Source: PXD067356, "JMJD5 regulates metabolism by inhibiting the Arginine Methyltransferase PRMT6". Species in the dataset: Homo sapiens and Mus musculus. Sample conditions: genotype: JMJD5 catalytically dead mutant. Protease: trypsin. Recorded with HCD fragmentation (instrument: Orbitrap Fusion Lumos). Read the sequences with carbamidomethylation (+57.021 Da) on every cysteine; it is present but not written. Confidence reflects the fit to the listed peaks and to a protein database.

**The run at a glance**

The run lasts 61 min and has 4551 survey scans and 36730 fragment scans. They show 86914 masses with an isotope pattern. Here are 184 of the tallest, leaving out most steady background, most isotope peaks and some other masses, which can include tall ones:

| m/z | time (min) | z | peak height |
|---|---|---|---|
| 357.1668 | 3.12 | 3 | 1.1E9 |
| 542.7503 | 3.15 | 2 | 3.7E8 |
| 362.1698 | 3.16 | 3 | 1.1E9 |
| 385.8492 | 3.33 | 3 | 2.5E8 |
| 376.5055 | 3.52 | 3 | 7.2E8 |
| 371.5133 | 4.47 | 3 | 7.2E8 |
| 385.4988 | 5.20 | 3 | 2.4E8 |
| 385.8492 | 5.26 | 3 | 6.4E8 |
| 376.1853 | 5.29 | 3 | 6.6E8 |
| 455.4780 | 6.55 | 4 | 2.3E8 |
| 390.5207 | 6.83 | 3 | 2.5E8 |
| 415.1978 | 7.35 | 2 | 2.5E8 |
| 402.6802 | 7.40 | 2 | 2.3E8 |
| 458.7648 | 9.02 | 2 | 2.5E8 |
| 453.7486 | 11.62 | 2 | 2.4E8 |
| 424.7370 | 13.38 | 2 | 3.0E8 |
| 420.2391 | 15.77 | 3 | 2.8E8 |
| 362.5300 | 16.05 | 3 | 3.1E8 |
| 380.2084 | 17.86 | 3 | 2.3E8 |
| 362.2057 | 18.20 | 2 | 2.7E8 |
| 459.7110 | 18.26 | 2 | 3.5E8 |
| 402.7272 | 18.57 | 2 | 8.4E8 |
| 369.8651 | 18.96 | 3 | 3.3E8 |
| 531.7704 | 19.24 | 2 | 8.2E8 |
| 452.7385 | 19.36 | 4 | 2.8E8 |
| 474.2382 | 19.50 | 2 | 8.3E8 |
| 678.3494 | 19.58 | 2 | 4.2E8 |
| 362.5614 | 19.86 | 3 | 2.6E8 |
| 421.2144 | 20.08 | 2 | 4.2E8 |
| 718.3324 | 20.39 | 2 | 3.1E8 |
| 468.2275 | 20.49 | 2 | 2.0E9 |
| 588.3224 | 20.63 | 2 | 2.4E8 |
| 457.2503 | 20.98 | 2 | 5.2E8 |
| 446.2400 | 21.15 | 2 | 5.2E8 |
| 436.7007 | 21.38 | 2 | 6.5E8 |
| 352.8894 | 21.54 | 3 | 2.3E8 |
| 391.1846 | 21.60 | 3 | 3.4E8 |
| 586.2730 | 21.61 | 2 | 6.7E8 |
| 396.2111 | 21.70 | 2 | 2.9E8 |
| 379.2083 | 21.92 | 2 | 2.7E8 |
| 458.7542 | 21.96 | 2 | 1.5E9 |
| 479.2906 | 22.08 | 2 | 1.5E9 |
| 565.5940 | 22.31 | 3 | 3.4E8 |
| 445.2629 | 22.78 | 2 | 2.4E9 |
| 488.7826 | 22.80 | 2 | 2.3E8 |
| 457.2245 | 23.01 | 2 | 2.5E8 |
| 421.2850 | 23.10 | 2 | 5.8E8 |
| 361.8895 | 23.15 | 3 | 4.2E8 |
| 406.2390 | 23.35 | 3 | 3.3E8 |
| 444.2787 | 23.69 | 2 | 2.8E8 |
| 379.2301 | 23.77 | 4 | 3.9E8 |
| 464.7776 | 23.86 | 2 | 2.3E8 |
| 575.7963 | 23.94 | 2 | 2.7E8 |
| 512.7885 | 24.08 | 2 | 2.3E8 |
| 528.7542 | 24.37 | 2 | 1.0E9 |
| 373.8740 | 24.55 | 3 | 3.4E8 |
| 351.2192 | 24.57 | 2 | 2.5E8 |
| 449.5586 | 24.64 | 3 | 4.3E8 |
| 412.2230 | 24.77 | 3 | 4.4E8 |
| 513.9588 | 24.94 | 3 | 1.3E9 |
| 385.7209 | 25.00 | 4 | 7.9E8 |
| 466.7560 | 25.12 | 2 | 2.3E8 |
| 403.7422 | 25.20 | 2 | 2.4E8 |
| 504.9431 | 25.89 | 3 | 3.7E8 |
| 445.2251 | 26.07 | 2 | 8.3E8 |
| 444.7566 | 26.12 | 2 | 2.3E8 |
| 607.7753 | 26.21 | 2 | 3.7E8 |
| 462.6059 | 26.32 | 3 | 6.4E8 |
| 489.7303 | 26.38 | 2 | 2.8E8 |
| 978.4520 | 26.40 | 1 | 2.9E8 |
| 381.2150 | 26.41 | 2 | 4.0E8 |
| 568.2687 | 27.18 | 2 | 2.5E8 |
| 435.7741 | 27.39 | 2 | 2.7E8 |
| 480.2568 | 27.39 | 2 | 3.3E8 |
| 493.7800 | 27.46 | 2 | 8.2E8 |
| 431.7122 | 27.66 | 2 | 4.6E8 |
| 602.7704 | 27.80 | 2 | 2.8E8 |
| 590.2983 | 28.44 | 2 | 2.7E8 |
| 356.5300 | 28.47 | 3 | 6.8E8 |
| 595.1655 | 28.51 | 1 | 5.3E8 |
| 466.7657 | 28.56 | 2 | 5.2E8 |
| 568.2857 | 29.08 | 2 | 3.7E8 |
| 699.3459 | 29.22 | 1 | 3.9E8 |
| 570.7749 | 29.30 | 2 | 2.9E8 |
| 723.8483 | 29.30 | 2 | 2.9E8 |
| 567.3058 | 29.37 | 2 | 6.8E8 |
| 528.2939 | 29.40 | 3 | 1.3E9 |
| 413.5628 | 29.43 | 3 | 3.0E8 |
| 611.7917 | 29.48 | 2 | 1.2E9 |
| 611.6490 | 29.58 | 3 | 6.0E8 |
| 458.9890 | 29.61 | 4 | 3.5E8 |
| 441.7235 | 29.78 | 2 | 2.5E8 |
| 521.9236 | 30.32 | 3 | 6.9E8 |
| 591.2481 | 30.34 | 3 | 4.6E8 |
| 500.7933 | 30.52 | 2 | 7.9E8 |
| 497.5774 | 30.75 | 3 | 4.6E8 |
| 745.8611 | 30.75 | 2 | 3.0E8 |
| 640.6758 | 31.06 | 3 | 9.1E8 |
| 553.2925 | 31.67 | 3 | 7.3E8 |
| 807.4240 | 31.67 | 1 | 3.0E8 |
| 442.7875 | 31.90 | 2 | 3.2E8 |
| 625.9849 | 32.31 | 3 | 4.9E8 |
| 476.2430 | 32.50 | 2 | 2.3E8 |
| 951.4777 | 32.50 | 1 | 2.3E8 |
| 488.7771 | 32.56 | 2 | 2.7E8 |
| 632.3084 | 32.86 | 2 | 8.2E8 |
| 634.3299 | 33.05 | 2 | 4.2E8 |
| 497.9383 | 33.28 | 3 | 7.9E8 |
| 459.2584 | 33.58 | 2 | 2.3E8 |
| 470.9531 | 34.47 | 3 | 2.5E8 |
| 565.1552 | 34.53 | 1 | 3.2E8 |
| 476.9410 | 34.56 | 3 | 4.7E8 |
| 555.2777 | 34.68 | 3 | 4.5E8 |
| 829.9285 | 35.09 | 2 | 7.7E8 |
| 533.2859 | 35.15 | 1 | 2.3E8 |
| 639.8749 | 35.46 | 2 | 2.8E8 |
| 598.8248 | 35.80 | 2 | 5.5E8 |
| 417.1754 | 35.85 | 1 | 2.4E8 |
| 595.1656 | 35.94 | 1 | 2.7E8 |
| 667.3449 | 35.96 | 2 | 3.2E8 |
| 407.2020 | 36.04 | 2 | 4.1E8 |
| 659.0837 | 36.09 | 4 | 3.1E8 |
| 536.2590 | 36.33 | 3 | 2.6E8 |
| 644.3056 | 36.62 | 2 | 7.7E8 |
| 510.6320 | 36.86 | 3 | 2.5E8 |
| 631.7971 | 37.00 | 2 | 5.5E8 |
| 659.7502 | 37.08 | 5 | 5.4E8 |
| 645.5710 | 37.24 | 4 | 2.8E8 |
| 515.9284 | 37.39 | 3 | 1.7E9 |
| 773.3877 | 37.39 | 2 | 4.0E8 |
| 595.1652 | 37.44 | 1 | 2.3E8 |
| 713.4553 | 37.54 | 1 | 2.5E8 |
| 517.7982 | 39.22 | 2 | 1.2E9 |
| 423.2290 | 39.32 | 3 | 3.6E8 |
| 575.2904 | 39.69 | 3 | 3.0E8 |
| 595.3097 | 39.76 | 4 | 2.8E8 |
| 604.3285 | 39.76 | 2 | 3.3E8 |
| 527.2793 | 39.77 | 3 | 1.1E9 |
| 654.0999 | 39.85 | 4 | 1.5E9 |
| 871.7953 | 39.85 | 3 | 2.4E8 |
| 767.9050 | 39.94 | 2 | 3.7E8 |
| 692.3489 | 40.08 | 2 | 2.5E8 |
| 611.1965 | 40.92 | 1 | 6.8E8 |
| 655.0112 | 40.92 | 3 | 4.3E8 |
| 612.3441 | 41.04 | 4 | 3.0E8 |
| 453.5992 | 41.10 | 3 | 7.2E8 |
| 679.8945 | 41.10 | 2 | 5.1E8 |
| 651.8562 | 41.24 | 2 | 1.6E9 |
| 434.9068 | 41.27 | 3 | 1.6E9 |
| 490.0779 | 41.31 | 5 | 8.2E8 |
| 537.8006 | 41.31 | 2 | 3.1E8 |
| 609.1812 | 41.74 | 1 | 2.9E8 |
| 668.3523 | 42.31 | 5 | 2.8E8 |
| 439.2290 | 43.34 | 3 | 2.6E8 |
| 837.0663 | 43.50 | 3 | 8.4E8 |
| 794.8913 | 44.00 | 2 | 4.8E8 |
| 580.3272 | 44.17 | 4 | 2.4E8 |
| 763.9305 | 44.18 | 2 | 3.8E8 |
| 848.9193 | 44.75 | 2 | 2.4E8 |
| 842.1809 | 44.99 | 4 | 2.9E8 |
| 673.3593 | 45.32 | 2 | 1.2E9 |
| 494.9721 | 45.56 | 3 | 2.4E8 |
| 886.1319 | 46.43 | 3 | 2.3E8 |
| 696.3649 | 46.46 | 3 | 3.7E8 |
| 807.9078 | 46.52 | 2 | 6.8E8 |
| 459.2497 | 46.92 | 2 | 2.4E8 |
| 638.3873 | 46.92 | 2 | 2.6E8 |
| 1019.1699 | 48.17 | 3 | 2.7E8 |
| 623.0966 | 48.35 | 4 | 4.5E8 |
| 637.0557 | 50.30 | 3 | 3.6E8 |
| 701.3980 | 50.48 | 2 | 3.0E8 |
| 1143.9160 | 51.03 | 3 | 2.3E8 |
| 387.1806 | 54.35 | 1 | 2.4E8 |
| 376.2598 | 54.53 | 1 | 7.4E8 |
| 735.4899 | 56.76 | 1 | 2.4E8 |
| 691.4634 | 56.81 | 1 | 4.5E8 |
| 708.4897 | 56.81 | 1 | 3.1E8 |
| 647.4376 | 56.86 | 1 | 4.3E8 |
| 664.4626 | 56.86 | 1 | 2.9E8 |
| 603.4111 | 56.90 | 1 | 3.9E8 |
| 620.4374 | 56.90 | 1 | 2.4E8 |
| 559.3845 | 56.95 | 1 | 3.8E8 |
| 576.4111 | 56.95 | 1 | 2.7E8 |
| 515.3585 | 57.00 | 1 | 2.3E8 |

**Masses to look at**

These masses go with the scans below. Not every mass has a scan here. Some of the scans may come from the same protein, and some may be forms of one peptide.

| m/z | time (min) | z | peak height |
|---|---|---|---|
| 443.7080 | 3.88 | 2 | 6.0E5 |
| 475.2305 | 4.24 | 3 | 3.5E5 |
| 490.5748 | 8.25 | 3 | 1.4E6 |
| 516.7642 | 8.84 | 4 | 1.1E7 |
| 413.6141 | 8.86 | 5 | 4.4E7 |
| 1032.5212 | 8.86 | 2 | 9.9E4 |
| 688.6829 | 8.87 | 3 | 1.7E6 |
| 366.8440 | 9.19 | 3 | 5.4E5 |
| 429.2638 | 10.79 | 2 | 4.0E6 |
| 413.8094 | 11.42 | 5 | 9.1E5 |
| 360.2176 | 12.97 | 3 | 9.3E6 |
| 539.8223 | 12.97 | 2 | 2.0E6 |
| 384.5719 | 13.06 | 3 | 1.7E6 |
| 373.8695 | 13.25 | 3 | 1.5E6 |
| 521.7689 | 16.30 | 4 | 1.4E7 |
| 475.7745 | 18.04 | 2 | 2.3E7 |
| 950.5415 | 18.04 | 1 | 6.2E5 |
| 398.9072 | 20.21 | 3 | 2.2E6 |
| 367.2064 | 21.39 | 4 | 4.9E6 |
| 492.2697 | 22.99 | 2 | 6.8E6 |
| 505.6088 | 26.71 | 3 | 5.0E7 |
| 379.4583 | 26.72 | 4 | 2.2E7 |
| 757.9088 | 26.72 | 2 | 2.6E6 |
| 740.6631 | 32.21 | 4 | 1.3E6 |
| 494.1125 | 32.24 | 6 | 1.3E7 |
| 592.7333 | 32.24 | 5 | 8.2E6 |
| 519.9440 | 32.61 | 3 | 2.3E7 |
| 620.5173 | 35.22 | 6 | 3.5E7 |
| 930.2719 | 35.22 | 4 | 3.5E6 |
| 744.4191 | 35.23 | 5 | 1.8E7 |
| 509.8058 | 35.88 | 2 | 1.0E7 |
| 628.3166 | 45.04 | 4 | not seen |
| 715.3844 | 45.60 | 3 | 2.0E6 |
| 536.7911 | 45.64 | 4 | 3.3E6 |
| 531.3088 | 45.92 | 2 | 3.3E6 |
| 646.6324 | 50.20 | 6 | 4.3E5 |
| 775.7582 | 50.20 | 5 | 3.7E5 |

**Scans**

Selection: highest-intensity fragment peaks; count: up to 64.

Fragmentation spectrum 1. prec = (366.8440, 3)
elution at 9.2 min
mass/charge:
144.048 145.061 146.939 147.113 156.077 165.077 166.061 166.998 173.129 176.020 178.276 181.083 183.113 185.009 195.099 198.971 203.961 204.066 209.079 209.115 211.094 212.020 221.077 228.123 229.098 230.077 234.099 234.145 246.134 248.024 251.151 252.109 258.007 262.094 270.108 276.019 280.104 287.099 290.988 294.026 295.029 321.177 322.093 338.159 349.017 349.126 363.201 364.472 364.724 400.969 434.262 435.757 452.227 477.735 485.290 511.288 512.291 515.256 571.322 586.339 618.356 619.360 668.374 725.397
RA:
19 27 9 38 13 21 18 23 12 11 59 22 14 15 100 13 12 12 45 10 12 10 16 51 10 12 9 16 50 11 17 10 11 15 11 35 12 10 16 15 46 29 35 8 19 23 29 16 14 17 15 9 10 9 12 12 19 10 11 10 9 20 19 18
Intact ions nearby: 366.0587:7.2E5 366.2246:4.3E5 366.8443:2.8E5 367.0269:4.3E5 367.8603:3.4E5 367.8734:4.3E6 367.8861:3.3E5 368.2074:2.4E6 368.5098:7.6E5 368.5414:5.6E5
Best hit: SGGGDGPHISSK 0.99
From: RNA-binding protein 33 (RBM33, Q96EV2)
Marked peaks: b2 at 145.06 | y1 at 147.11 | y2 at 234.15 | y3 at 321.18 | y7 2+ at 363.20 | y4 at 434.26 | y10 2+ at 477.74 | y5 at 571.32 | y6 at 668.37 | y7 at 725.40

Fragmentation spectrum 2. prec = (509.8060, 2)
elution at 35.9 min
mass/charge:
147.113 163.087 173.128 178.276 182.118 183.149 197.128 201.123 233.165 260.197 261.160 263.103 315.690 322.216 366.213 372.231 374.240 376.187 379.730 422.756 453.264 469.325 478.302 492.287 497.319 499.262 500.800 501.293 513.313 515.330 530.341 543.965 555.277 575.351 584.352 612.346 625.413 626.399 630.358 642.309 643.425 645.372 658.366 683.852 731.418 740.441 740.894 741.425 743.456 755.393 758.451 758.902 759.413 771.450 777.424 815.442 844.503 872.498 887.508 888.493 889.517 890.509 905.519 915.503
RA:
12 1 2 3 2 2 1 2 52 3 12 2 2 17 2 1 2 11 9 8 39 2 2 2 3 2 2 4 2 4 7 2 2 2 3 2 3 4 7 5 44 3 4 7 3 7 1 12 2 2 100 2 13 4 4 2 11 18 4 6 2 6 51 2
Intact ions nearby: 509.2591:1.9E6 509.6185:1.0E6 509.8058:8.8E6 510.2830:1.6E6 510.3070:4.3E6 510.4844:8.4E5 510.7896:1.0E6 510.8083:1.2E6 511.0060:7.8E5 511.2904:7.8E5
Best hit: LFDIRNLK 0.99
From: pre-mRNA 3' end processing protein WDR33 (WDR33, Q9C0J8)
Marked peaks: y1 at 147.11 | a2 at 233.17 | y2 at 260.20 | b2 at 261.16 | int(FD) at 263.10 | y5 2+ at 322.22 | y3 at 374.24 | b3 at 376.19 | y6 2+ at 379.73 | y7 2+ at 453.26 | int(IRNL) at 497.32 | int(DIRN) at 499.26 | prec-H2O 2+ at 500.80 | prec-NH3 2+ at 501.29 | y4-NH3 at 513.31 | y4 at 530.34 | y5-NH3 at 626.40 | y5 at 643.43 | b5 at 645.37 | a6 at 731.42 | y6-H2O at 740.44 | y6-NH3 at 741.43 | y6 at 758.45 | b6 at 759.41 | a7 at 844.50 | b7 at 872.50 | y7-H2O at 887.51 | y7-NH3 at 888.49 | y7 at 905.52

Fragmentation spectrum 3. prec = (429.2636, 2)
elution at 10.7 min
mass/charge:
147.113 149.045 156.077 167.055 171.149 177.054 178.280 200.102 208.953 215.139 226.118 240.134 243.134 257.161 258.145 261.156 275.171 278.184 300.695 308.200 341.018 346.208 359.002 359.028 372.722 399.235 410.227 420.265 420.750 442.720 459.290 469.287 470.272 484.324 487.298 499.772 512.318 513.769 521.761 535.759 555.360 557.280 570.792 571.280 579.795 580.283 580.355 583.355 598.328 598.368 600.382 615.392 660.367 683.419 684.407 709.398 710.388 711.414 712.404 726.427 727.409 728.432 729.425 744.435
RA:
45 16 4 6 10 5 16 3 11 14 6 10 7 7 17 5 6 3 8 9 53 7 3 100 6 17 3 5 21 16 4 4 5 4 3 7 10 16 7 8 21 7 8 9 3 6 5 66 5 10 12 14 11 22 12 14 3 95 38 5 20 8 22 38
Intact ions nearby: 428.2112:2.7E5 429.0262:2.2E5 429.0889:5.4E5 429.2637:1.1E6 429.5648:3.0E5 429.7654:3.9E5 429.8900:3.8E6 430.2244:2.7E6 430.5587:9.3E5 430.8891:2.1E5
Best hit: IERLAQK 0.99
From: pre-mRNA 3' end processing protein WDR33 (WDR33, Q9C0J8)
Marked peaks: y1 at 147.11 | int(AQ) at 200.10 | a2 at 215.14 | b2 at 243.13 | y2-H2O at 257.16 | y2-NH3 at 258.15 | y2 at 275.17 | y5 2+ at 308.20 | y3 at 346.21 | y6 2+ at 372.72 | b3 at 399.24 | prec-NH3 2+ at 420.75 | y4 at 459.29 | int(RLAQ) at 469.29 | int(ERLA) at 470.27 | a4 at 484.32 | b4 at 512.32 | a5 at 555.36 | b5 at 583.36 | y5-NH3 at 598.37 | y5 at 615.39 | a6 at 683.42 | b6 at 711.41 | y6-H2O at 726.43 | y6-NH3 at 727.41 | y6 at 744.44

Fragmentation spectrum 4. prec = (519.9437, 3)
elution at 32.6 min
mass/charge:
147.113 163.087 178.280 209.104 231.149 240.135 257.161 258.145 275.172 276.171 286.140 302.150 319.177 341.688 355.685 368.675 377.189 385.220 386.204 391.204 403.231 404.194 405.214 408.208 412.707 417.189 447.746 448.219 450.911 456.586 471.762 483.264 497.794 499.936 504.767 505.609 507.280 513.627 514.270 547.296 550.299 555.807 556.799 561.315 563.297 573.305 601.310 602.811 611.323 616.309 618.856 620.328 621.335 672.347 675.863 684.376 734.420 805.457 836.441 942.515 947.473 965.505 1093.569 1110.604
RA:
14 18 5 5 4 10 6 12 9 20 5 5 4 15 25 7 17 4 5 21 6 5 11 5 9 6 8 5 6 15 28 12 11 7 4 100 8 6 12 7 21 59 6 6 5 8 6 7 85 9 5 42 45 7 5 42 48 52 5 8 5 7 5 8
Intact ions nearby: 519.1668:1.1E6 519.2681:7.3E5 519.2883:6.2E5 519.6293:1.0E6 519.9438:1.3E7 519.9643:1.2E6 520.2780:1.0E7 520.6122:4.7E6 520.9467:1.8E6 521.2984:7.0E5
Best hit: (+43.01)-FKEPAHALAFQQK 0.80
From: RNA-binding protein 33 (RBM33, Q96EV2), if the peptide is right
Marked peaks: y1 at 147.11 | a1 at 163.09 | int(AH) at 209.10 | y2-H2O at 257.16 | y2-NH3 at 258.15 | y2 at 275.17 | b2-NH3 at 302.15 | b2 at 319.18 | b6-NH3 2+ at 368.68 | b6 2+ at 377.19 | y3-H2O at 385.22 | y3-NH3 at 386.20 | y3 at 403.23 | b7-NH3 2+ at 404.19 | b7 2+ at 412.71 | b3 at 448.22 | y12 3+ at 456.59 | y8 2+ at 471.76 | b9 2+ at 504.77 | y9 2+ at 507.28 | prec-NH3 3+ at 514.27 | y10-NH3 2+ at 547.30 | y4 at 550.30 | y10 2+ at 555.81 | int(PAHALA) at 561.32 | y11-H2O 2+ at 611.32 | b5 at 616.31 | y11 2+ at 620.33 | y5 at 621.34 | y12-NH3 2+ at 675.86 | y12 2+ at 684.38 | y6 at 734.42 | y7 at 805.46 | y8 at 942.52 | y10 at 1110.60

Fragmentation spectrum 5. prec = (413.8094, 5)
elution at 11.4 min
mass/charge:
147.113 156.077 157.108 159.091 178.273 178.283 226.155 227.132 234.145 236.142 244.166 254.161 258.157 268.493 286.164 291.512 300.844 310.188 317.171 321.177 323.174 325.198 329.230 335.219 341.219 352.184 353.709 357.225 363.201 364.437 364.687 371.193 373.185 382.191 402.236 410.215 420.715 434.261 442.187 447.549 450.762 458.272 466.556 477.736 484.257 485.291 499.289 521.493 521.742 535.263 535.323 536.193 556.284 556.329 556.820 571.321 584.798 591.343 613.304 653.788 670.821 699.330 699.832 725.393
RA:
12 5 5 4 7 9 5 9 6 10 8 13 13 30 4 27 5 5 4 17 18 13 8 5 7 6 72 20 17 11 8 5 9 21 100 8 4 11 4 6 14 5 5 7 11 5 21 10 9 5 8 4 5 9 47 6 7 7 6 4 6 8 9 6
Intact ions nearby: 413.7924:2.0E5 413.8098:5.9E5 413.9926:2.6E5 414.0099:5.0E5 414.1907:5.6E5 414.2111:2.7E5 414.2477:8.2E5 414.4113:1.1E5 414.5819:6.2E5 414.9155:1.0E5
Compared with scan 1, this peptide measures about 966.50 Da heavier. Recurring here: scan 1's y1, y2, y3, y4, y5, y7, y7 2+ and y10 2+.
Best hit: RTVTHRTN(+0.98)SGGGDGPHISSK 0.95
From: RNA-binding protein 33 (RBM33, Q96EV2)
Marked peaks: y1 at 147.11 | y2 at 234.15 | b2 at 258.16 | y5 2+ at 286.16 | y3 at 321.18 | b8 3+ at 323.17 | a3 at 329.23 | b9 3+ at 352.18 | b3 at 357.23 | y7 2+ at 363.20 | b10 3+ at 371.19 | int(RTN(+0.98)) at 373.19 | y8 2+ at 420.72 | y4 at 434.26 | b13 3+ at 447.55 | b4 at 458.27 | b14 3+ at 466.56 | y10 2+ at 477.74 | b8 2+ at 484.26 | b10 2+ at 556.28 | y5 at 571.32 | b11 2+ at 584.80 | b12 2+ at 613.30 | b13 2+ at 670.82 | b14 2+ at 699.33 | b14 2+ isotope at 699.83 | y7 at 725.39

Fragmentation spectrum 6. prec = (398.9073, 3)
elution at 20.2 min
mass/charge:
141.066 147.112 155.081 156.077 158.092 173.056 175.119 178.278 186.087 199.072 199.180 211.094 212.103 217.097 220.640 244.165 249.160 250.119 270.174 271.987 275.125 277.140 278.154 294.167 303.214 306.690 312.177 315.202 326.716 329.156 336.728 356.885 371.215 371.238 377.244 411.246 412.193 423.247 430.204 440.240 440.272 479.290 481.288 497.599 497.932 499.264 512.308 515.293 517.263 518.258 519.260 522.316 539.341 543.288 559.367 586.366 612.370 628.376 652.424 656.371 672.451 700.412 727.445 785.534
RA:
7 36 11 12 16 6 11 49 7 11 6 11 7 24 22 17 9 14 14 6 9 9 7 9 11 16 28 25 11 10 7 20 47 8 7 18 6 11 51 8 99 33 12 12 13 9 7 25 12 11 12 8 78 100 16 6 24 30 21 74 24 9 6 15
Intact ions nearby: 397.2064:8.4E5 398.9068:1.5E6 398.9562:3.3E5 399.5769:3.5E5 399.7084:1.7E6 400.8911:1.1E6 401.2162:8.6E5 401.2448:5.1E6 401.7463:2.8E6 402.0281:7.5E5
Best hit: (+43.01)-ERTLLVHRK 0.65
From: RNA-splicing ligase RtcB homolog (RTCB, Q9Y3I0), if the peptide is right
Marked peaks: y1 at 147.11 | b2-H2O 2+ at 156.08 | b1 at 173.06 | y3 2+ at 220.64 | y4 2+ at 270.17 | int(HR) at 294.17 | y2 at 303.21 | y5 2+ at 326.72 | b2 at 329.16 | int(RTL) at 371.24 | b3-H2O at 412.19 | y3-NH3 at 423.25 | b3 at 430.20 | y3 at 440.27 | a4 at 515.29 | y4-NH3 at 522.32 | y4 at 539.34 | b4 at 543.29 | a5 at 628.38 | y5 at 652.42 | b5 at 656.37

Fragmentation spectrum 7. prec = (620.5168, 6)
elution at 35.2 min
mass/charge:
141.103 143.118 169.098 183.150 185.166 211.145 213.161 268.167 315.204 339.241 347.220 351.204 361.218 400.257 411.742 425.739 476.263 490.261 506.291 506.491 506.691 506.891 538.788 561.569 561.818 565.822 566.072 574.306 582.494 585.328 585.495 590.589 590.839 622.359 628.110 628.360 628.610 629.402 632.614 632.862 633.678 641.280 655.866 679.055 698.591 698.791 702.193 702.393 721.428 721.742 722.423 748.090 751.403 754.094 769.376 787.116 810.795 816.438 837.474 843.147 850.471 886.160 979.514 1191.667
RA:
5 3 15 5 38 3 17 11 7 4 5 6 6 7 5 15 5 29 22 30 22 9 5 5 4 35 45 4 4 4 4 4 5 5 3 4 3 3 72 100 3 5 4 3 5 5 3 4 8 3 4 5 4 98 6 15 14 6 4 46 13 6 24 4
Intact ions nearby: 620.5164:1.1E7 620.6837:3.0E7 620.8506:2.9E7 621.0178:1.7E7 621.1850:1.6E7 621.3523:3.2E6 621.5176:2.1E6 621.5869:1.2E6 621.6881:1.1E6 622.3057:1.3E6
Best hit: VLPIKPADVEEPAVPQTPRVASIQGRPQDTKPGVK 0.90
From: RNA-binding protein 33 (RBM33, Q96EV2)
Marked peaks: a2 at 185.17 | b2 at 213.16 | int(PAV) at 268.17 | y6 2+ at 315.20 | int(PIK) at 339.24 | y4 at 400.26 | int(PIKPAD) at 622.36 | y6 at 629.40 | int(PADVEE) at 641.28 | y12 2+ at 655.87 | y19 3+ at 679.06 | y20 3+ at 721.74 | y21 3+ at 754.09 | y22 3+ at 787.12 | y23 3+ at 810.80 | y24 3+ at 843.15 | y25 3+ at 886.16 | b11 at 1191.67

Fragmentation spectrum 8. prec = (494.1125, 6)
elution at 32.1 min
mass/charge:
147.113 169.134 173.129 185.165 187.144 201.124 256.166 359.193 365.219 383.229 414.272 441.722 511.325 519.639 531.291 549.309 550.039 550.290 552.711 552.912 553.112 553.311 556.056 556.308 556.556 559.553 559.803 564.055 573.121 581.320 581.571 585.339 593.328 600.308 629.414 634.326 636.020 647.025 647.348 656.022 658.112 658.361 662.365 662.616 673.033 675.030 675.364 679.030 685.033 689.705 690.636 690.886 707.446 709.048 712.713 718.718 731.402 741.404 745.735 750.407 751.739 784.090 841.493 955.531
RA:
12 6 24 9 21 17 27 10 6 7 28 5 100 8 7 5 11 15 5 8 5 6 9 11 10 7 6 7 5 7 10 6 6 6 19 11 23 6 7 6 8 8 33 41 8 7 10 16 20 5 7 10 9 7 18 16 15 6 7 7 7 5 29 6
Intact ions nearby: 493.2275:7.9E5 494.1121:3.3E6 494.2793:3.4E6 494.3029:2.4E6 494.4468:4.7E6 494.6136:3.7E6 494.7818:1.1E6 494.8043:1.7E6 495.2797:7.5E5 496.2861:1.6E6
Best hit: VTLTRGGLQQPPHLPAGPHAHSPVPPGIK 0.90
From: RNA-binding protein 33 (RBM33, Q96EV2)
Marked peaks: y1 at 147.11 | a2 at 173.13 | b2 at 201.12 | y5 2+ at 256.17 | int(PPGI) at 365.22 | y4 at 414.27 | y5 at 511.33 | y19 3+ at 636.02 | y7 at 707.45 | y15 2+ at 731.40 | b22 3+ at 751.74 | b23 3+ at 784.09

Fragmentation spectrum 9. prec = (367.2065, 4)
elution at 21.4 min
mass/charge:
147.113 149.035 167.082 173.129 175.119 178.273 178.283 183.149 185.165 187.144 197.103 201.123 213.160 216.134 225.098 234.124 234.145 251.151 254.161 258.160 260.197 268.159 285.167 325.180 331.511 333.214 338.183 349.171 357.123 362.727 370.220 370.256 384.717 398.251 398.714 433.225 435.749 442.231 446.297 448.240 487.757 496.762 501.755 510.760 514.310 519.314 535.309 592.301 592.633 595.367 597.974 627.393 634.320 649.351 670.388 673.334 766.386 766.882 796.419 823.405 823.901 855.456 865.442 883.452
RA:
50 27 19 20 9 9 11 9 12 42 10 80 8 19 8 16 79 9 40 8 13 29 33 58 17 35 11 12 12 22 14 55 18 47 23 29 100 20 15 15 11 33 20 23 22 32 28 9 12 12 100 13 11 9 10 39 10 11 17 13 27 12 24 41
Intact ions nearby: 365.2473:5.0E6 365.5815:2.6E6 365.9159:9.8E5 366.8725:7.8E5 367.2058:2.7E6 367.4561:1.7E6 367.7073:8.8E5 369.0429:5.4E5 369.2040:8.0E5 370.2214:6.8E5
Best hit: RQIHNFSHLVSK 0.99
From: Large subunit GTPase 1 homolog (LSG1, Q9H089)
Marked peaks: y1 at 147.11 | int(LV-CO) at 185.17 | int(SH-CO) at 197.10 | int(LV) at 213.16 | y2-H2O at 216.13 | int(SH) at 225.10 | y2 at 234.15 | int(IH) at 251.15 | b4 2+ at 268.16 | b2 at 285.17 | b5 2+ at 325.18 | y3 at 333.21 | int(SHL) at 338.18 | a3 at 370.26 | b3 at 398.25 | b6 2+ at 398.71 | b7-H2O 2+ at 433.23 | b7 2+ at 442.23 | y4 at 446.30 | b8-H2O 2+ at 501.76 | b8 2+ at 510.76 | b4 at 535.31 | b5 at 649.35 | y6 at 670.39 | b6 at 796.42 | a7 at 855.46 | b7-H2O at 865.44 | b7 at 883.45

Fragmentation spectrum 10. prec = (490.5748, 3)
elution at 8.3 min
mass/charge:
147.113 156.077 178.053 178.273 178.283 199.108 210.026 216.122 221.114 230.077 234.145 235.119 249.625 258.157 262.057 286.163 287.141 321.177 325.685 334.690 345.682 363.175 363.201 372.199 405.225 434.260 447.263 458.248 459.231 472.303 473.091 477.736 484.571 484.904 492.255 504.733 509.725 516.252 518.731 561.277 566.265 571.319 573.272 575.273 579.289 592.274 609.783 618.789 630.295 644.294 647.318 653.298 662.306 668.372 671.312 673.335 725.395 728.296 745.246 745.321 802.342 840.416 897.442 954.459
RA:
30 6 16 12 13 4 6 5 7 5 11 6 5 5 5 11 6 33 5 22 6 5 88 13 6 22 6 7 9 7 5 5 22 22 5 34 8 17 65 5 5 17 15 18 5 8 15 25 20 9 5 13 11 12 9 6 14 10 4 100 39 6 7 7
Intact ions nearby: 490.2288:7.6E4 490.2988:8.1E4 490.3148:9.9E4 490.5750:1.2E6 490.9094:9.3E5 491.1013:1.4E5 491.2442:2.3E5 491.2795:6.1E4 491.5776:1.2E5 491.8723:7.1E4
Relative to scan 1, the neutral mass is about 371.19 Da heavier. The peaks in common include scan 1's y2, y3, y4, y5, y6, y7, y7 2+ and y10 2+. Shifted by that mass: that scan's b2 to 516.25 (b5 here).
Best hit: RTNSGGGDGPHISSK 0.99
From: RNA-binding protein 33 (RBM33, Q96EV2)
Marked peaks: y1 at 147.11 | b4-H2O 2+ at 221.11 | int(GGD) at 230.08 | y2 at 234.15 | int(PH) at 235.12 | b5-H2O 2+ at 249.63 | b2 at 258.16 | y5 2+ at 286.16 | b6 2+ at 287.14 | y3 at 321.18 | y6-H2O 2+ at 325.69 | y6 2+ at 334.69 | y7 2+ at 363.20 | b3 at 372.20 | int(GPHI) at 405.23 | y4 at 434.26 | b4 at 459.23 | y10 2+ at 477.74 | prec-H2O 3+ at 484.57 | prec-H2O 3+ isotope at 484.90 | b11-H2O 2+ at 509.73 | b5 at 516.25 | b11 2+ at 518.73 | b12-H2O 2+ at 566.27 | y5 at 571.32 | b6 at 573.27 | b12 2+ at 575.27 | b13-H2O 2+ at 609.78 | b13 2+ at 618.79 | b7 at 630.30 | b14-H2O 2+ at 653.30 | b14 2+ at 662.31 | y6 at 668.37 | y7 at 725.40 | b8-NH3 at 728.30 | b8 at 745.32 | b9 at 802.34 | y8 at 840.42 | y9 at 897.44 | y10 at 954.46

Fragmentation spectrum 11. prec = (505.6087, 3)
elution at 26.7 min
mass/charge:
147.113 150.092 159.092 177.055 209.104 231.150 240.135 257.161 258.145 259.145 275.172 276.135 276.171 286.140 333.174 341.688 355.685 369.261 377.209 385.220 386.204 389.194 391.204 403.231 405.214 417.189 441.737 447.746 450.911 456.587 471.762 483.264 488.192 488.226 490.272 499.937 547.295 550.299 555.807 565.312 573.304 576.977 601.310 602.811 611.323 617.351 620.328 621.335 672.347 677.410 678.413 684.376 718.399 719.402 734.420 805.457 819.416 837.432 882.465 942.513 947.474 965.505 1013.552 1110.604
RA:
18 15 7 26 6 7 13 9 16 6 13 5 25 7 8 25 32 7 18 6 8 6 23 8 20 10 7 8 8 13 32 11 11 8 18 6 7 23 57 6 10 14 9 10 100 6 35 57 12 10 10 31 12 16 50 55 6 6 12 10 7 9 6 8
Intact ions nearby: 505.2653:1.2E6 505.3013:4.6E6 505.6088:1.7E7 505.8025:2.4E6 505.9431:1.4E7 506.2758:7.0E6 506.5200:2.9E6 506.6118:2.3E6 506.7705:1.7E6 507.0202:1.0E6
Best hit: FKEPAHALAFQQK 0.99
From: RNA-binding protein 33 (RBM33, Q96EV2)
Marked peaks: y1 at 147.11 | int(AH) at 209.10 | y2-H2O at 257.16 | y2-NH3 at 258.15 | b2-NH3 at 259.15 | y2 at 275.17 | int(FQ) at 276.14 | b2 at 276.17 | b6 2+ at 355.69 | y3-H2O at 385.22 | y3-NH3 at 386.20 | b7 2+ at 391.20 | y3 at 403.23 | b3 at 405.21 | b8 2+ at 447.75 | y12 3+ at 456.59 | y8 2+ at 471.76 | b9 2+ at 483.26 | prec-NH3 3+ at 499.94 | y10-NH3 2+ at 547.30 | y4 at 550.30 | y10 2+ at 555.81 | b5 at 573.30 | y11-H2O 2+ at 611.32 | y11 2+ at 620.33 | y5 at 621.34 | y12 2+ at 684.38 | y6 at 734.42 | y7 at 805.46 | y8 at 942.51 | y9 at 1013.55 | y10 at 1110.60

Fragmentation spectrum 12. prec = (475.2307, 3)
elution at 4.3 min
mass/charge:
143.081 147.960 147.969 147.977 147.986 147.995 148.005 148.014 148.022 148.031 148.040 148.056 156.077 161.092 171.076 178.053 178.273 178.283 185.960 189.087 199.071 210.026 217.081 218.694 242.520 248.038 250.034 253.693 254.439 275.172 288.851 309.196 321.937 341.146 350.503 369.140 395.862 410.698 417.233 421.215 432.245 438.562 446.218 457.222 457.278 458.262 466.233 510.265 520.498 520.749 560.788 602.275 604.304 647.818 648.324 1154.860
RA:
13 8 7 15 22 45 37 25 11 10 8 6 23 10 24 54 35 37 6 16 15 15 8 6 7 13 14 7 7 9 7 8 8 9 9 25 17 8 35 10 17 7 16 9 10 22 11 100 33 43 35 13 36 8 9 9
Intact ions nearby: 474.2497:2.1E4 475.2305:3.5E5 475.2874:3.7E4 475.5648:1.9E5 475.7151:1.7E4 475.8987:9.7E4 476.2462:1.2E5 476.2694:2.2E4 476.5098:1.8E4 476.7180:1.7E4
Best hit: ESSTADSEARSRK 0.98
From: Large subunit GTPase 1 homolog (LSG1, Q9H089)
Marked peaks: a2 at 189.09 | b2-H2O at 199.07 | b2 at 217.08 | y5 2+ at 309.20 | y7 2+ at 417.23 | y8-NH3 2+ at 466.23 | y9 2+ at 510.27 | y10 2+ at 560.79 | y11 2+ at 604.30 | y12 2+ at 647.82 | y12 2+ isotope at 648.32

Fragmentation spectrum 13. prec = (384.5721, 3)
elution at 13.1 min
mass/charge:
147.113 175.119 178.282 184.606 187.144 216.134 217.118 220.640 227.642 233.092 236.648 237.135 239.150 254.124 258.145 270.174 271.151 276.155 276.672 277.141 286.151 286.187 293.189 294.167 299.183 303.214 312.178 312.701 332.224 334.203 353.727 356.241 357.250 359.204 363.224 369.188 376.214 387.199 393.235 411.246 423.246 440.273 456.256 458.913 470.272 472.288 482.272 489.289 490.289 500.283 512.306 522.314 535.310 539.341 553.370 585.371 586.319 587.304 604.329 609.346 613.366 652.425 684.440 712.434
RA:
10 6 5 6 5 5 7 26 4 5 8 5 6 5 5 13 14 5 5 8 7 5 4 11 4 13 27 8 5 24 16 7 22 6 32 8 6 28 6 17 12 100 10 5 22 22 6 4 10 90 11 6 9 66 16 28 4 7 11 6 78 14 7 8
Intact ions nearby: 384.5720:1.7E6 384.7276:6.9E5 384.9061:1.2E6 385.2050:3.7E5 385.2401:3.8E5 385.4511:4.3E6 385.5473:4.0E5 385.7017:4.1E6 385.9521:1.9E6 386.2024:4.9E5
Best hit: ERTLLVHRK 0.99
From: RNA-splicing ligase RtcB homolog (RTCB, Q9Y3I0)
Marked peaks: y1 at 147.11 | y3 2+ at 220.64 | int(VH) at 237.14 | y4 2+ at 270.17 | b2 at 286.15 | y2-NH3 at 286.19 | int(HR) at 294.17 | y2 at 303.21 | a3 at 359.20 | b3-H2O at 369.19 | b3 at 387.20 | int(VHR) at 393.24 | y3-NH3 at 423.25 | y3 at 440.27 | a4 at 472.29 | b4-H2O at 482.27 | b4 at 500.28 | y4-NH3 at 522.31 | y4 at 539.34 | a5 at 585.37 | b5 at 613.37 | y5 at 652.43 | a6 at 684.44 | b6 at 712.43

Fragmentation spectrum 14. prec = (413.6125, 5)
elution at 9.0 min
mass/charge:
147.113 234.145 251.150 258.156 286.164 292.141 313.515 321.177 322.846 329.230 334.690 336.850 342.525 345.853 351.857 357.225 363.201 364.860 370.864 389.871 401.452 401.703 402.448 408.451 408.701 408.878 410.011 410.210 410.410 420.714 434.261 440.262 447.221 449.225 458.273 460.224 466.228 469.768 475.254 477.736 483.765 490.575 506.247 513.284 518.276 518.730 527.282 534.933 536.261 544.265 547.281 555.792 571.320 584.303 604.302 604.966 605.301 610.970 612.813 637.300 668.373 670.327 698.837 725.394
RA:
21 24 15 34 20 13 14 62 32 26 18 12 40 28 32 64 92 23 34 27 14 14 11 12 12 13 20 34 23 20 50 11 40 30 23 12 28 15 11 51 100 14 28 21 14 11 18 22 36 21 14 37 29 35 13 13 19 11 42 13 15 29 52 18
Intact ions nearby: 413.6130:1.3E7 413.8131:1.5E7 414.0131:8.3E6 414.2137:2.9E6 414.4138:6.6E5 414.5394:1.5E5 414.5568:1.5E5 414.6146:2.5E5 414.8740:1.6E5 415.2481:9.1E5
Against scan 5, the neutral mass is about 0.98 Da lighter. Recurring here: scan 5's y3, y4, y5, y5 2+, y7, y7 2+, y8 2+ and y10 2+. Shifted by that mass, divided by the ion's charge: scan 5's b8 2+ to 483.77, b8 3+ to 322.85, b9 3+ to 351.86, b10 2+ to 555.79, b10 3+ to 370.86.
Best hit: RTVTHRTNSGGGDGPHISSK 0.99
From: RNA-binding protein 33 (RBM33, Q96EV2)
Marked peaks: y1 at 147.11 | y2 at 234.15 | b6 3+ at 251.15 | b2 at 258.16 | y5 2+ at 286.16 | int(GPH) at 292.14 | y3 at 321.18 | b8 3+ at 322.85 | a3 at 329.23 | y6 2+ at 334.69 | b9 3+ at 351.86 | b3 at 357.23 | y7 2+ at 363.20 | b10 3+ at 370.86 | b11 3+ at 389.87 | b12 3+ at 408.88 | prec-H2O 5+ at 410.01 | prec-NH3 5+ at 410.21 | prec-NH3 5+ isotope at 410.41 | y8 2+ at 420.71 | y4 at 434.26 | b4-H2O at 440.26 | b13 3+ at 447.22 | y9 2+ at 449.23 | b4 at 458.27 | b14 3+ at 466.23 | b8-NH3 2+ at 475.25 | y10 2+ at 477.74 | b8 2+ at 483.77 | y15 3+ at 490.58 | y11 2+ at 506.25 | b9-H2O 2+ at 518.28 | b9 2+ at 527.28 | y16 3+ at 536.26 | b16 3+ at 544.27 | b10-NH3 2+ at 547.28 | b10 2+ at 555.79 | y5 at 571.32 | b11 2+ at 584.30 | b12-NH3 2+ at 604.30 | b18 3+ at 610.97 | b12 2+ at 612.81 | y6 at 668.37 | b13 2+ at 670.33 | b14 2+ at 698.84 | y7 at 725.39

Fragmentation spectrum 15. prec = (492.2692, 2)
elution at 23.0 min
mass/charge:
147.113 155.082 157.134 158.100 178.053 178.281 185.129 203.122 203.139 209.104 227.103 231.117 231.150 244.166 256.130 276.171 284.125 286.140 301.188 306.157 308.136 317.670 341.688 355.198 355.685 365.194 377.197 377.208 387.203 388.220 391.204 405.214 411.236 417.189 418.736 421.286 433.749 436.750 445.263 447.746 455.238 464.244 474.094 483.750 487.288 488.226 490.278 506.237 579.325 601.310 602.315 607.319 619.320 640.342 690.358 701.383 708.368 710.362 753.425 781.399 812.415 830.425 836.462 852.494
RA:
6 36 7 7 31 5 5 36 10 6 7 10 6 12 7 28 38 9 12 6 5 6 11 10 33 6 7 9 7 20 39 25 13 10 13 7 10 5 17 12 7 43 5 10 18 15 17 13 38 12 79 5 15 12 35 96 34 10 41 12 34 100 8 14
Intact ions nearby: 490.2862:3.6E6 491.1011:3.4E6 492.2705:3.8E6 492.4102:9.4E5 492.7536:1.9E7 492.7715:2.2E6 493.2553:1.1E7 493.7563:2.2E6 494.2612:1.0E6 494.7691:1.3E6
Compared with scan 11, the neutral mass is about 531.28 Da lighter. The peaks in common include scan 11's b2, b3, b6 2+, b7 2+ and b8 2+. Shifted by that mass, divided by the ion's charge: scan 11's y6 to 203.14 (y2 here), y8 to 411.24 (y4 here), y10 to 579.33 (y6 here), y12 2+ to 418.74 (y8 2+ here).
Best hit: FKEPAHALA 0.99
From: RNA-binding protein 33 (RBM33, Q96EV2)
Marked peaks: y2-H2O at 185.13 | y2 at 203.14 | b2 at 276.17 | int(PAH) at 306.16 | int(KEP) at 355.20 | b6 2+ at 355.69 | b3-H2O at 387.20 | b7 2+ at 391.20 | b3 at 405.21 | y4 at 411.24 | y8 2+ at 418.74 | b8 2+ at 447.75 | int(PAHAL) at 490.28 | y6 at 579.33 | y7-H2O at 690.36 | y7 at 708.37 | b6 at 710.36 | b7 at 781.40 | y8 at 836.46

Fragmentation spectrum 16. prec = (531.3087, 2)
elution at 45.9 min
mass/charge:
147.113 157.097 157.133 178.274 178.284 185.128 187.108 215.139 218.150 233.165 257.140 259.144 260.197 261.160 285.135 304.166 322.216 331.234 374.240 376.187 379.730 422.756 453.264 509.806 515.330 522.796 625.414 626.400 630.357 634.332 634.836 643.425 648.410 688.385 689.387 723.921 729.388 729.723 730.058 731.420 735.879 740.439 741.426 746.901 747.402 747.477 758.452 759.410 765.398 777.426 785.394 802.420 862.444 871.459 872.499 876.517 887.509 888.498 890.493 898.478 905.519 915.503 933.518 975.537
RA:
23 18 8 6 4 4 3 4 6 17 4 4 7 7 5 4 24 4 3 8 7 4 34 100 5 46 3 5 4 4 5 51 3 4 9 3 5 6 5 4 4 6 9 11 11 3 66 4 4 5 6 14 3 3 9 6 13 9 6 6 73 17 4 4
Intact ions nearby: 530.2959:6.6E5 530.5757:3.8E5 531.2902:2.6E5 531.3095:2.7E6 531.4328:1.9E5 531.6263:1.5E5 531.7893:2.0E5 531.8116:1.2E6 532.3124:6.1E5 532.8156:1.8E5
Against scan 2, the neutral mass is about 43.01 Da heavier. The peaks in common include that scan's y2, y3, y5, y5 2+, y6, y6 2+, y7 and y7 2+. Moved by the same mass: scan 2's b2 to 304.17, b6 to 802.42, b7 to 915.50.
Best hit: (+43.01)-LFDIRNLK 0.85
From: pre-mRNA 3' end processing protein WDR33 (WDR33, Q9C0J8)
Marked peaks: y1 at 147.11 | b1 at 157.10 | y2 at 260.20 | b2 at 304.17 | y5 2+ at 322.22 | y3 at 374.24 | int(FDI) at 376.19 | y6 2+ at 379.73 | y7 2+ at 453.26 | prec-NH3 2+ at 522.80 | y5-NH3 at 626.40 | y5 at 643.43 | y6-H2O at 740.44 | y6-NH3 at 741.43 | y6 at 758.45 | b6-NH3 at 785.39 | b6 at 802.42 | y7-H2O at 887.51 | y7-NH3 at 888.50 | b7-NH3 at 898.48 | y7 at 905.52 | b7 at 915.50

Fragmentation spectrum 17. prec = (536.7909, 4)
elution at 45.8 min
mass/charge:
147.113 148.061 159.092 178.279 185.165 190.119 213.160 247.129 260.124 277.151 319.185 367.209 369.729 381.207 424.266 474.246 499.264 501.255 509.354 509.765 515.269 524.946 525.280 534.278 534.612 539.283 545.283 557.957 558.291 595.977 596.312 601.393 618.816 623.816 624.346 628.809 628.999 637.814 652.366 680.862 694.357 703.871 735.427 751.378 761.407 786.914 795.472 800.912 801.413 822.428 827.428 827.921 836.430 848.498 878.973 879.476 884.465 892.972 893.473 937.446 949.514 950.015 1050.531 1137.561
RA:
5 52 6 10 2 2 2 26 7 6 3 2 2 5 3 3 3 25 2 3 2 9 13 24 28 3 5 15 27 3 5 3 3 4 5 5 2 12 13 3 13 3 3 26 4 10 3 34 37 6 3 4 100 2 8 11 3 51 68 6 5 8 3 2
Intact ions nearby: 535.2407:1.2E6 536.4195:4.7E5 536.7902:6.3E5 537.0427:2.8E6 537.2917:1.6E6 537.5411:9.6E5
Best hit: FHRHMIDLSHINVALIVE 0.99
From: RNA-binding protein 33 (RBM33, Q96EV2)
Marked peaks: y1 at 148.06 | int(IV-CO) at 185.17 | int(IV) at 213.16 | y2 at 247.13 | b12 3+ at 501.26 | b13 3+ at 534.28 | b13 3+ isotope at 534.61 | b14 3+ at 557.96 | b14 3+ isotope at 558.29 | b10-H2O 2+ at 628.81 | b10 2+ at 637.81 | b11 2+ at 694.36 | b12 2+ at 751.38 | b13 2+ at 800.91 | b13 2+ isotope at 801.41 | b14-H2O 2+ at 827.43 | b14-NH3 2+ at 827.92 | b14 2+ at 836.43 | b15-NH3 2+ at 884.47 | b15 2+ at 892.97 | b15 2+ isotope at 893.47 | b7 at 937.45 | b16 2+ at 949.51 | b16 2+ isotope at 950.02 | b8 at 1050.53 | b9 at 1137.56

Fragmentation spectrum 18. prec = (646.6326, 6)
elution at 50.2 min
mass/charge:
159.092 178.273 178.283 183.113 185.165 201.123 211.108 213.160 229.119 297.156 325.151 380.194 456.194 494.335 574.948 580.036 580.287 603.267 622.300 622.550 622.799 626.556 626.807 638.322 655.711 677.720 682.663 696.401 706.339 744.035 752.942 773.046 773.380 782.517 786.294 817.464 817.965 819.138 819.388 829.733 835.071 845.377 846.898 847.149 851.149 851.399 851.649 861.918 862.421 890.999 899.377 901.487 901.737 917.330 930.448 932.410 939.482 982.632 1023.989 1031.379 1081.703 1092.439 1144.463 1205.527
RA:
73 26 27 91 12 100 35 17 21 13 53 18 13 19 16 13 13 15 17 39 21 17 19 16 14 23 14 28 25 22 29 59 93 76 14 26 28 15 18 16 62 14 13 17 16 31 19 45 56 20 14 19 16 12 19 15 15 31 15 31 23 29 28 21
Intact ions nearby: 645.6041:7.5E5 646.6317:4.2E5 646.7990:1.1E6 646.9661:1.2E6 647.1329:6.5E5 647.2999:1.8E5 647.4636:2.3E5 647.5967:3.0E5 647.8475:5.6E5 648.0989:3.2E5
Best hit: EVGGMEMAHEGMIWSLAWHPLGHILCSGSNDHTSK 0.90
From: pre-mRNA 3' end processing protein WDR33 (WDR33, Q9C0J8)
Marked peaks: a2 at 201.12 | b2-H2O at 211.11 | b2 at 229.12 | b4-H2O at 325.15 | b5-H2O at 456.19 | y16 3+ at 574.95 | y11 2+ at 603.27 | y18 3+ at 682.66 | y19 3+ at 706.34 | y20 3+ at 744.04 | y21 3+ at 773.05 | y21 3+ isotope at 773.38 | y22 3+ at 835.07 | y8 at 845.38 | y16 2+ at 861.92 | y16 2+ isotope at 862.42 | y17 2+ at 930.45 | y9 at 932.41 | y10 at 1092.44 | y11 at 1205.53

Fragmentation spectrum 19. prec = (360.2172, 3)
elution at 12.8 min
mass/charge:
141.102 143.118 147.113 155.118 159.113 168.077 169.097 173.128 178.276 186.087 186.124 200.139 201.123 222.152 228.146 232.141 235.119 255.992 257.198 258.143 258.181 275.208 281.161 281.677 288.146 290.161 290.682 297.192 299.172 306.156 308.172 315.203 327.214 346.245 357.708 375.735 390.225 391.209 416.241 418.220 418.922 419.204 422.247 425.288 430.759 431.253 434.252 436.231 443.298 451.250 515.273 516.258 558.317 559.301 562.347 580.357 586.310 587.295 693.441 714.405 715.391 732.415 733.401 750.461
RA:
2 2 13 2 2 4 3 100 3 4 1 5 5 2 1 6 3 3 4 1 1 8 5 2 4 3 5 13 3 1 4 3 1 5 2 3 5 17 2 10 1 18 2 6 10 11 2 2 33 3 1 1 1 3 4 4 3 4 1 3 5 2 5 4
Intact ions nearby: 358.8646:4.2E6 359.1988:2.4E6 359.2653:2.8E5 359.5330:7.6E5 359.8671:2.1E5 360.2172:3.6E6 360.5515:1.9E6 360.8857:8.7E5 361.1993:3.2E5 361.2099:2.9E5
Best hit: SIQGIHPAKK 0.99
From: RNA-binding protein 33 (RBM33, Q96EV2)
Marked peaks: int(PA-CO) at 141.10 | y1 at 147.11 | int(PA) at 169.10 | a2 at 173.13 | int(QG) at 186.09 | int(AK) at 200.14 | b2 at 201.12 | y4 2+ at 222.15 | int(HP) at 235.12 | y2-H2O at 257.20 | y2-NH3 at 258.18 | y2 at 275.21 | y5 2+ at 290.68 | int(PAK) at 297.19 | int(IQG) at 299.17 | int(HPA) at 306.16 | int(GIH) at 308.17 | y3 at 346.25 | y7 2+ at 375.74 | y4-H2O at 425.29 | y8-NH3 2+ at 431.25 | int(HPAK) at 434.25 | int(QGIH) at 436.23 | y4 at 443.30 | y5 at 580.36 | y6 at 693.44 | b7-H2O at 715.39 | b7 at 733.40 | y7 at 750.46

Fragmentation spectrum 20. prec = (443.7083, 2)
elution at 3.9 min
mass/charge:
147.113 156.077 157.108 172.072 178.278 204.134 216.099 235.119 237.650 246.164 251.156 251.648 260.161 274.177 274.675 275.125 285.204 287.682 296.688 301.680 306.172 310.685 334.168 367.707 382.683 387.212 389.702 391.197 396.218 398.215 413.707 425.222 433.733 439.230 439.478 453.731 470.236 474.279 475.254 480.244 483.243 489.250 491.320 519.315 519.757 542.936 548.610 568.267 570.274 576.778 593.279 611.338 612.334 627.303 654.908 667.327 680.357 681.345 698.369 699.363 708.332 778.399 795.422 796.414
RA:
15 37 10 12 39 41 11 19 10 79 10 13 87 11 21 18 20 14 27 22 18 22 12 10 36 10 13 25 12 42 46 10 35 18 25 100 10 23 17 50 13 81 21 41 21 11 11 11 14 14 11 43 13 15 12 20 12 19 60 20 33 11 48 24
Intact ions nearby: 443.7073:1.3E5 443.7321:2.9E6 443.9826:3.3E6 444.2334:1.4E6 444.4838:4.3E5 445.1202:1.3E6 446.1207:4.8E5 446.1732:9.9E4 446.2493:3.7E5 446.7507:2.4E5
Best hit: no peptide assigned
Seems to contain ions of: RKPHTNGDAPSHRNGK (4+, m/z 443.73): y1 at 147.11 | y2 at 204.13 | b2 at 285.20 | y4 at 474.28 | b4 at 519.32 | y5 at 611.34 | y6 at 698.37 | y7 at 795.42

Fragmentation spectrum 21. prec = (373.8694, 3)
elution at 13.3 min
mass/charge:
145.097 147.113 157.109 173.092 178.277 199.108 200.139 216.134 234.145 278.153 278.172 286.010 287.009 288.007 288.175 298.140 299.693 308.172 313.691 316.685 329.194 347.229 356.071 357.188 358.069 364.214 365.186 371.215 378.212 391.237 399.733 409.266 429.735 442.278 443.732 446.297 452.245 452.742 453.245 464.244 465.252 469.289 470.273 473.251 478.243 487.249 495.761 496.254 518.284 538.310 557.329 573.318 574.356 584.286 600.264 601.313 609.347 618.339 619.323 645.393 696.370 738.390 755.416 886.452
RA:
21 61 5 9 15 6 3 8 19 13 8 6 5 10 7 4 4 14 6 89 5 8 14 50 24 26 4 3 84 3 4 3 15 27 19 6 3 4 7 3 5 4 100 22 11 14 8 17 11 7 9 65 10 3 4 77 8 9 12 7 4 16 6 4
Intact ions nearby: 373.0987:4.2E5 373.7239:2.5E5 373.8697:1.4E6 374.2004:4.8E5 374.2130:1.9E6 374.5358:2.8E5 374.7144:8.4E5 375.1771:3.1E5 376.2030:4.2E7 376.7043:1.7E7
Best hit: RRLEAEMSK 0.99
From: Kinesin-like protein KIF7 (KIF7, Q2M1P5)
Marked peaks: y1 at 147.11 | b2 2+ at 157.11 | y2-H2O at 216.13 | y2 at 234.15 | b4 2+ at 278.17 | b5 2+ at 313.69 | y3 at 365.19 | b6 2+ at 378.21 | b3-NH3 at 409.27 | b7 2+ at 443.73 | int(RLEA) at 470.27 | b8-H2O 2+ at 478.24 | b8 2+ at 487.25 | b4-NH3 at 538.31 | b5-NH3 at 609.35 | b6-NH3 at 738.39 | b6 at 755.42 | b7 at 886.45

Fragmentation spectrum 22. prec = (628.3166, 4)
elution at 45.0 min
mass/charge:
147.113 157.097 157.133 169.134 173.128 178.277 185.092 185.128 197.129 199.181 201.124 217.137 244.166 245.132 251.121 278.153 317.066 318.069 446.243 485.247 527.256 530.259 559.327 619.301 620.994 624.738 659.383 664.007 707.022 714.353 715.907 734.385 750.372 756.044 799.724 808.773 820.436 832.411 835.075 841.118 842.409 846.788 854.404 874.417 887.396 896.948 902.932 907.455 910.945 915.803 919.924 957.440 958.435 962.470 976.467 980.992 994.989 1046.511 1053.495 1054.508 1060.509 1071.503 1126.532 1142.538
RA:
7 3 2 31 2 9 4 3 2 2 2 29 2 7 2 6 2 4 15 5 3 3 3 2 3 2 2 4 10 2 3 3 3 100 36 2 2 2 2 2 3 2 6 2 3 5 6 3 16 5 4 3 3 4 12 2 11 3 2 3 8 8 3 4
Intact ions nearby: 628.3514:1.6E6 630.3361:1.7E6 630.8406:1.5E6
Best hit: LMFEELRNACRGGGVGGFLPAMK 0.99
From: RNA-splicing ligase RtcB homolog (RTCB, Q9Y3I0)
Marked peaks: y1 at 147.11 | int(GV) at 157.10 | a2 at 217.14 | b2 at 245.13 | y2 at 278.15 | y4 at 446.24 | y5 at 559.33 | y18 3+ at 620.99 | y19 3+ at 664.01 | y20 3+ at 707.02 | y21 3+ at 756.04 | y22 3+ at 799.72 | y8 at 820.44 | b16 2+ at 874.42 | b17 2+ at 902.93 | b18 2+ at 976.47

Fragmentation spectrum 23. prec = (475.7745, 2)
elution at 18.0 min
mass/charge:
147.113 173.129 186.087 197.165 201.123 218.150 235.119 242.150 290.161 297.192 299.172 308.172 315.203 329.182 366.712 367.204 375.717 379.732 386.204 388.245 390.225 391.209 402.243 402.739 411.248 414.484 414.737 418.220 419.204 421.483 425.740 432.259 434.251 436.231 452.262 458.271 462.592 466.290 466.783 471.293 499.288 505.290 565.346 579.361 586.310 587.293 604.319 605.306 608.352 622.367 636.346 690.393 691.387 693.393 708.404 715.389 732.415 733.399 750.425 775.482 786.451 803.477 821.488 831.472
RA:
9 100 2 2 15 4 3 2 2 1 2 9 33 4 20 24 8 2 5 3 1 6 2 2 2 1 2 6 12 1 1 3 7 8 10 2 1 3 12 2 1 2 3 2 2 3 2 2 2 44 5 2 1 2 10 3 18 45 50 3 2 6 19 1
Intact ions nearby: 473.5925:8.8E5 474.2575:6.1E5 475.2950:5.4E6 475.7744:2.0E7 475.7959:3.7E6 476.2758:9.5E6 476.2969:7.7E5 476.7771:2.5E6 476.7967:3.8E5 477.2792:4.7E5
Compared with scan 19, the neutral mass is about 128.10 Da lighter. The peaks in common include scan 19's b2, b7 and y1. Shifted by that mass: that scan's y3 to 218.15 (y2 here), y4 to 315.20 (y3 here), y5 to 452.26 (y4 here), y6 to 565.35 (y5 here), y7 to 622.37 (y6 here).
Best hit: SIQGIHPAK 0.99
From: RNA-binding protein 33 (RBM33, Q96EV2)
Marked peaks: y1 at 147.11 | a2 at 173.13 | int(QG) at 186.09 | b2 at 201.12 | y2 at 218.15 | int(HP) at 235.12 | int(IQ) at 242.15 | y3-H2O at 297.19 | int(IQG) at 299.17 | int(GIH) at 308.17 | y3 at 315.20 | b3 at 329.18 | b7 2+ at 367.20 | y7 2+ at 375.72 | b4 at 386.20 | y8 2+ at 432.26 | y4-H2O at 434.25 | int(QGIH) at 436.23 | y4 at 452.26 | a5 at 471.29 | b5 at 499.29 | y5 at 565.35 | a6 at 608.35 | y6 at 622.37 | b6 at 636.35 | b7-H2O at 715.39 | b7 at 733.40 | y7 at 750.43
Looks chimeric with: KLERYLK (2+, m/z 475.30): y4 at 579.36 | b5 at 690.39 | y5 at 708.40 | b6 at 803.48 | y6 at 821.49

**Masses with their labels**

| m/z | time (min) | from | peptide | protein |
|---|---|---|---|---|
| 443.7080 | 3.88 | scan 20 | no label | - |
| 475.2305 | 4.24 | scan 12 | ESSTADSEARSRK | LSG1 |
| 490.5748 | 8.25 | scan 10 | RTNSGGGDGPHISSK | RBM33 |
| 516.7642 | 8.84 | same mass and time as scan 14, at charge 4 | RTVTHRTNSGGGDGPHISSK | RBM33 |
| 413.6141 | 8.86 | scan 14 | RTVTHRTNSGGGDGPHISSK | RBM33 |
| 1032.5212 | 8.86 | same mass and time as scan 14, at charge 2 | RTVTHRTNSGGGDGPHISSK | RBM33 |
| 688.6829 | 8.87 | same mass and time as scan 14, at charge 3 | RTVTHRTNSGGGDGPHISSK | RBM33 |
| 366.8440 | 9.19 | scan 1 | SGGGDGPHISSK | RBM33 |
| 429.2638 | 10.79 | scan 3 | IERLAQK | WDR33 |
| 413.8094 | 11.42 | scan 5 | RTVTHRTN(+0.98)SGGGDGPHISSK | RBM33 |
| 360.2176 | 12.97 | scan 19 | SIQGIHPAKK | RBM33 |
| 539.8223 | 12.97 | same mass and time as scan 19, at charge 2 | SIQGIHPAKK | RBM33 |
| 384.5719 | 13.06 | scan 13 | ERTLLVHRK | RTCB |
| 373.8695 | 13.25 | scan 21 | RRLEAEMSK | KIF7 |
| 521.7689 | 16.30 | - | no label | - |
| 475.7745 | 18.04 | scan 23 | SIQGIHPAK | RBM33 |
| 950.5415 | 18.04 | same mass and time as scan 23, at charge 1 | SIQGIHPAK | RBM33 |
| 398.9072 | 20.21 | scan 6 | (+43.01)-ERTLLVHRK (uncertain) | RTCB, if the peptide is right |
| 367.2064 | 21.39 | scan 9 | RQIHNFSHLVSK | LSG1 |
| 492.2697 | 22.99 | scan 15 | FKEPAHALA | RBM33 |
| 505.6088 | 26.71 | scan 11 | FKEPAHALAFQQK | RBM33 |
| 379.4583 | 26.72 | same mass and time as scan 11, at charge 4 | FKEPAHALAFQQK | RBM33 |
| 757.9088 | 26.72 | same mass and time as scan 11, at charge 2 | FKEPAHALAFQQK | RBM33 |
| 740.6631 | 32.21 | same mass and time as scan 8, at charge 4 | VTLTRGGLQQPPHLPAGPHAHSPVPPGIK | RBM33 |
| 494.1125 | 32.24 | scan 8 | VTLTRGGLQQPPHLPAGPHAHSPVPPGIK | RBM33 |
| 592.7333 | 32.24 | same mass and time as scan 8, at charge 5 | VTLTRGGLQQPPHLPAGPHAHSPVPPGIK | RBM33 |
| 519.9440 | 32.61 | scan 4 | (+43.01)-FKEPAHALAFQQK (uncertain) | RBM33, if the peptide is right |
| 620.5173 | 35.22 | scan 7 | VLPIKPADVEEPAVPQTPRVASIQGRPQDTKPGVK | RBM33 |
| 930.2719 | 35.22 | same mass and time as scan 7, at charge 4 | VLPIKPADVEEPAVPQTPRVASIQGRPQDTKPGVK | RBM33 |
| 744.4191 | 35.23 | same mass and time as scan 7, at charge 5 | VLPIKPADVEEPAVPQTPRVASIQGRPQDTKPGVK | RBM33 |
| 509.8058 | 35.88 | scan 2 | LFDIRNLK | WDR33 |
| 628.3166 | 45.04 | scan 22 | LMFEELRNACRGGGVGGFLPAMK | RTCB |
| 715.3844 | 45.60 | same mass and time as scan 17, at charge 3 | FHRHMIDLSHINVALIVE | RBM33 |
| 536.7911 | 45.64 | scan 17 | FHRHMIDLSHINVALIVE | RBM33 |
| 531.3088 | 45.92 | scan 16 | (+43.01)-LFDIRNLK | WDR33 |
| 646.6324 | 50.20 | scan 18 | EVGGMEMAHEGMIWSLAWHPLGHILCSGSNDHTSK | WDR33 |
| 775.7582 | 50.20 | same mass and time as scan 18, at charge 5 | EVGGMEMAHEGMIWSLAWHPLGHILCSGSNDHTSK | WDR33 |

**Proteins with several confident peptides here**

- Scans 1, 5, 7, 8, 10, 11, 14, 15, 17, 19 and 23: 10 peptides of RNA-binding protein 33 (RBM33, Q96EV2). These scans cover residues 930-984, 1024-1062 and 1140-1170 of its 1170 residues. Scan 4 may belong here too.
- Scans 2, 3, 16 and 18: 3 peptides of pre-mRNA 3' end processing protein WDR33 (WDR33, Q9C0J8). These scans cover residues 314-321, 366-400 and 561-567 of its 1336 residues.
- Scans 9 and 12: 2 peptides of Large subunit GTPase 1 homolog (LSG1, Q9H089). These scans cover residues 338-350 and 355-366 of its 658 residues.
- Scans 13 and 22: 2 peptides of RNA-splicing ligase RtcB homolog (RTCB, Q9Y3I0). These scans cover residues 45-67 and 367-375 of its 505 residues. Scan 6 may belong here too.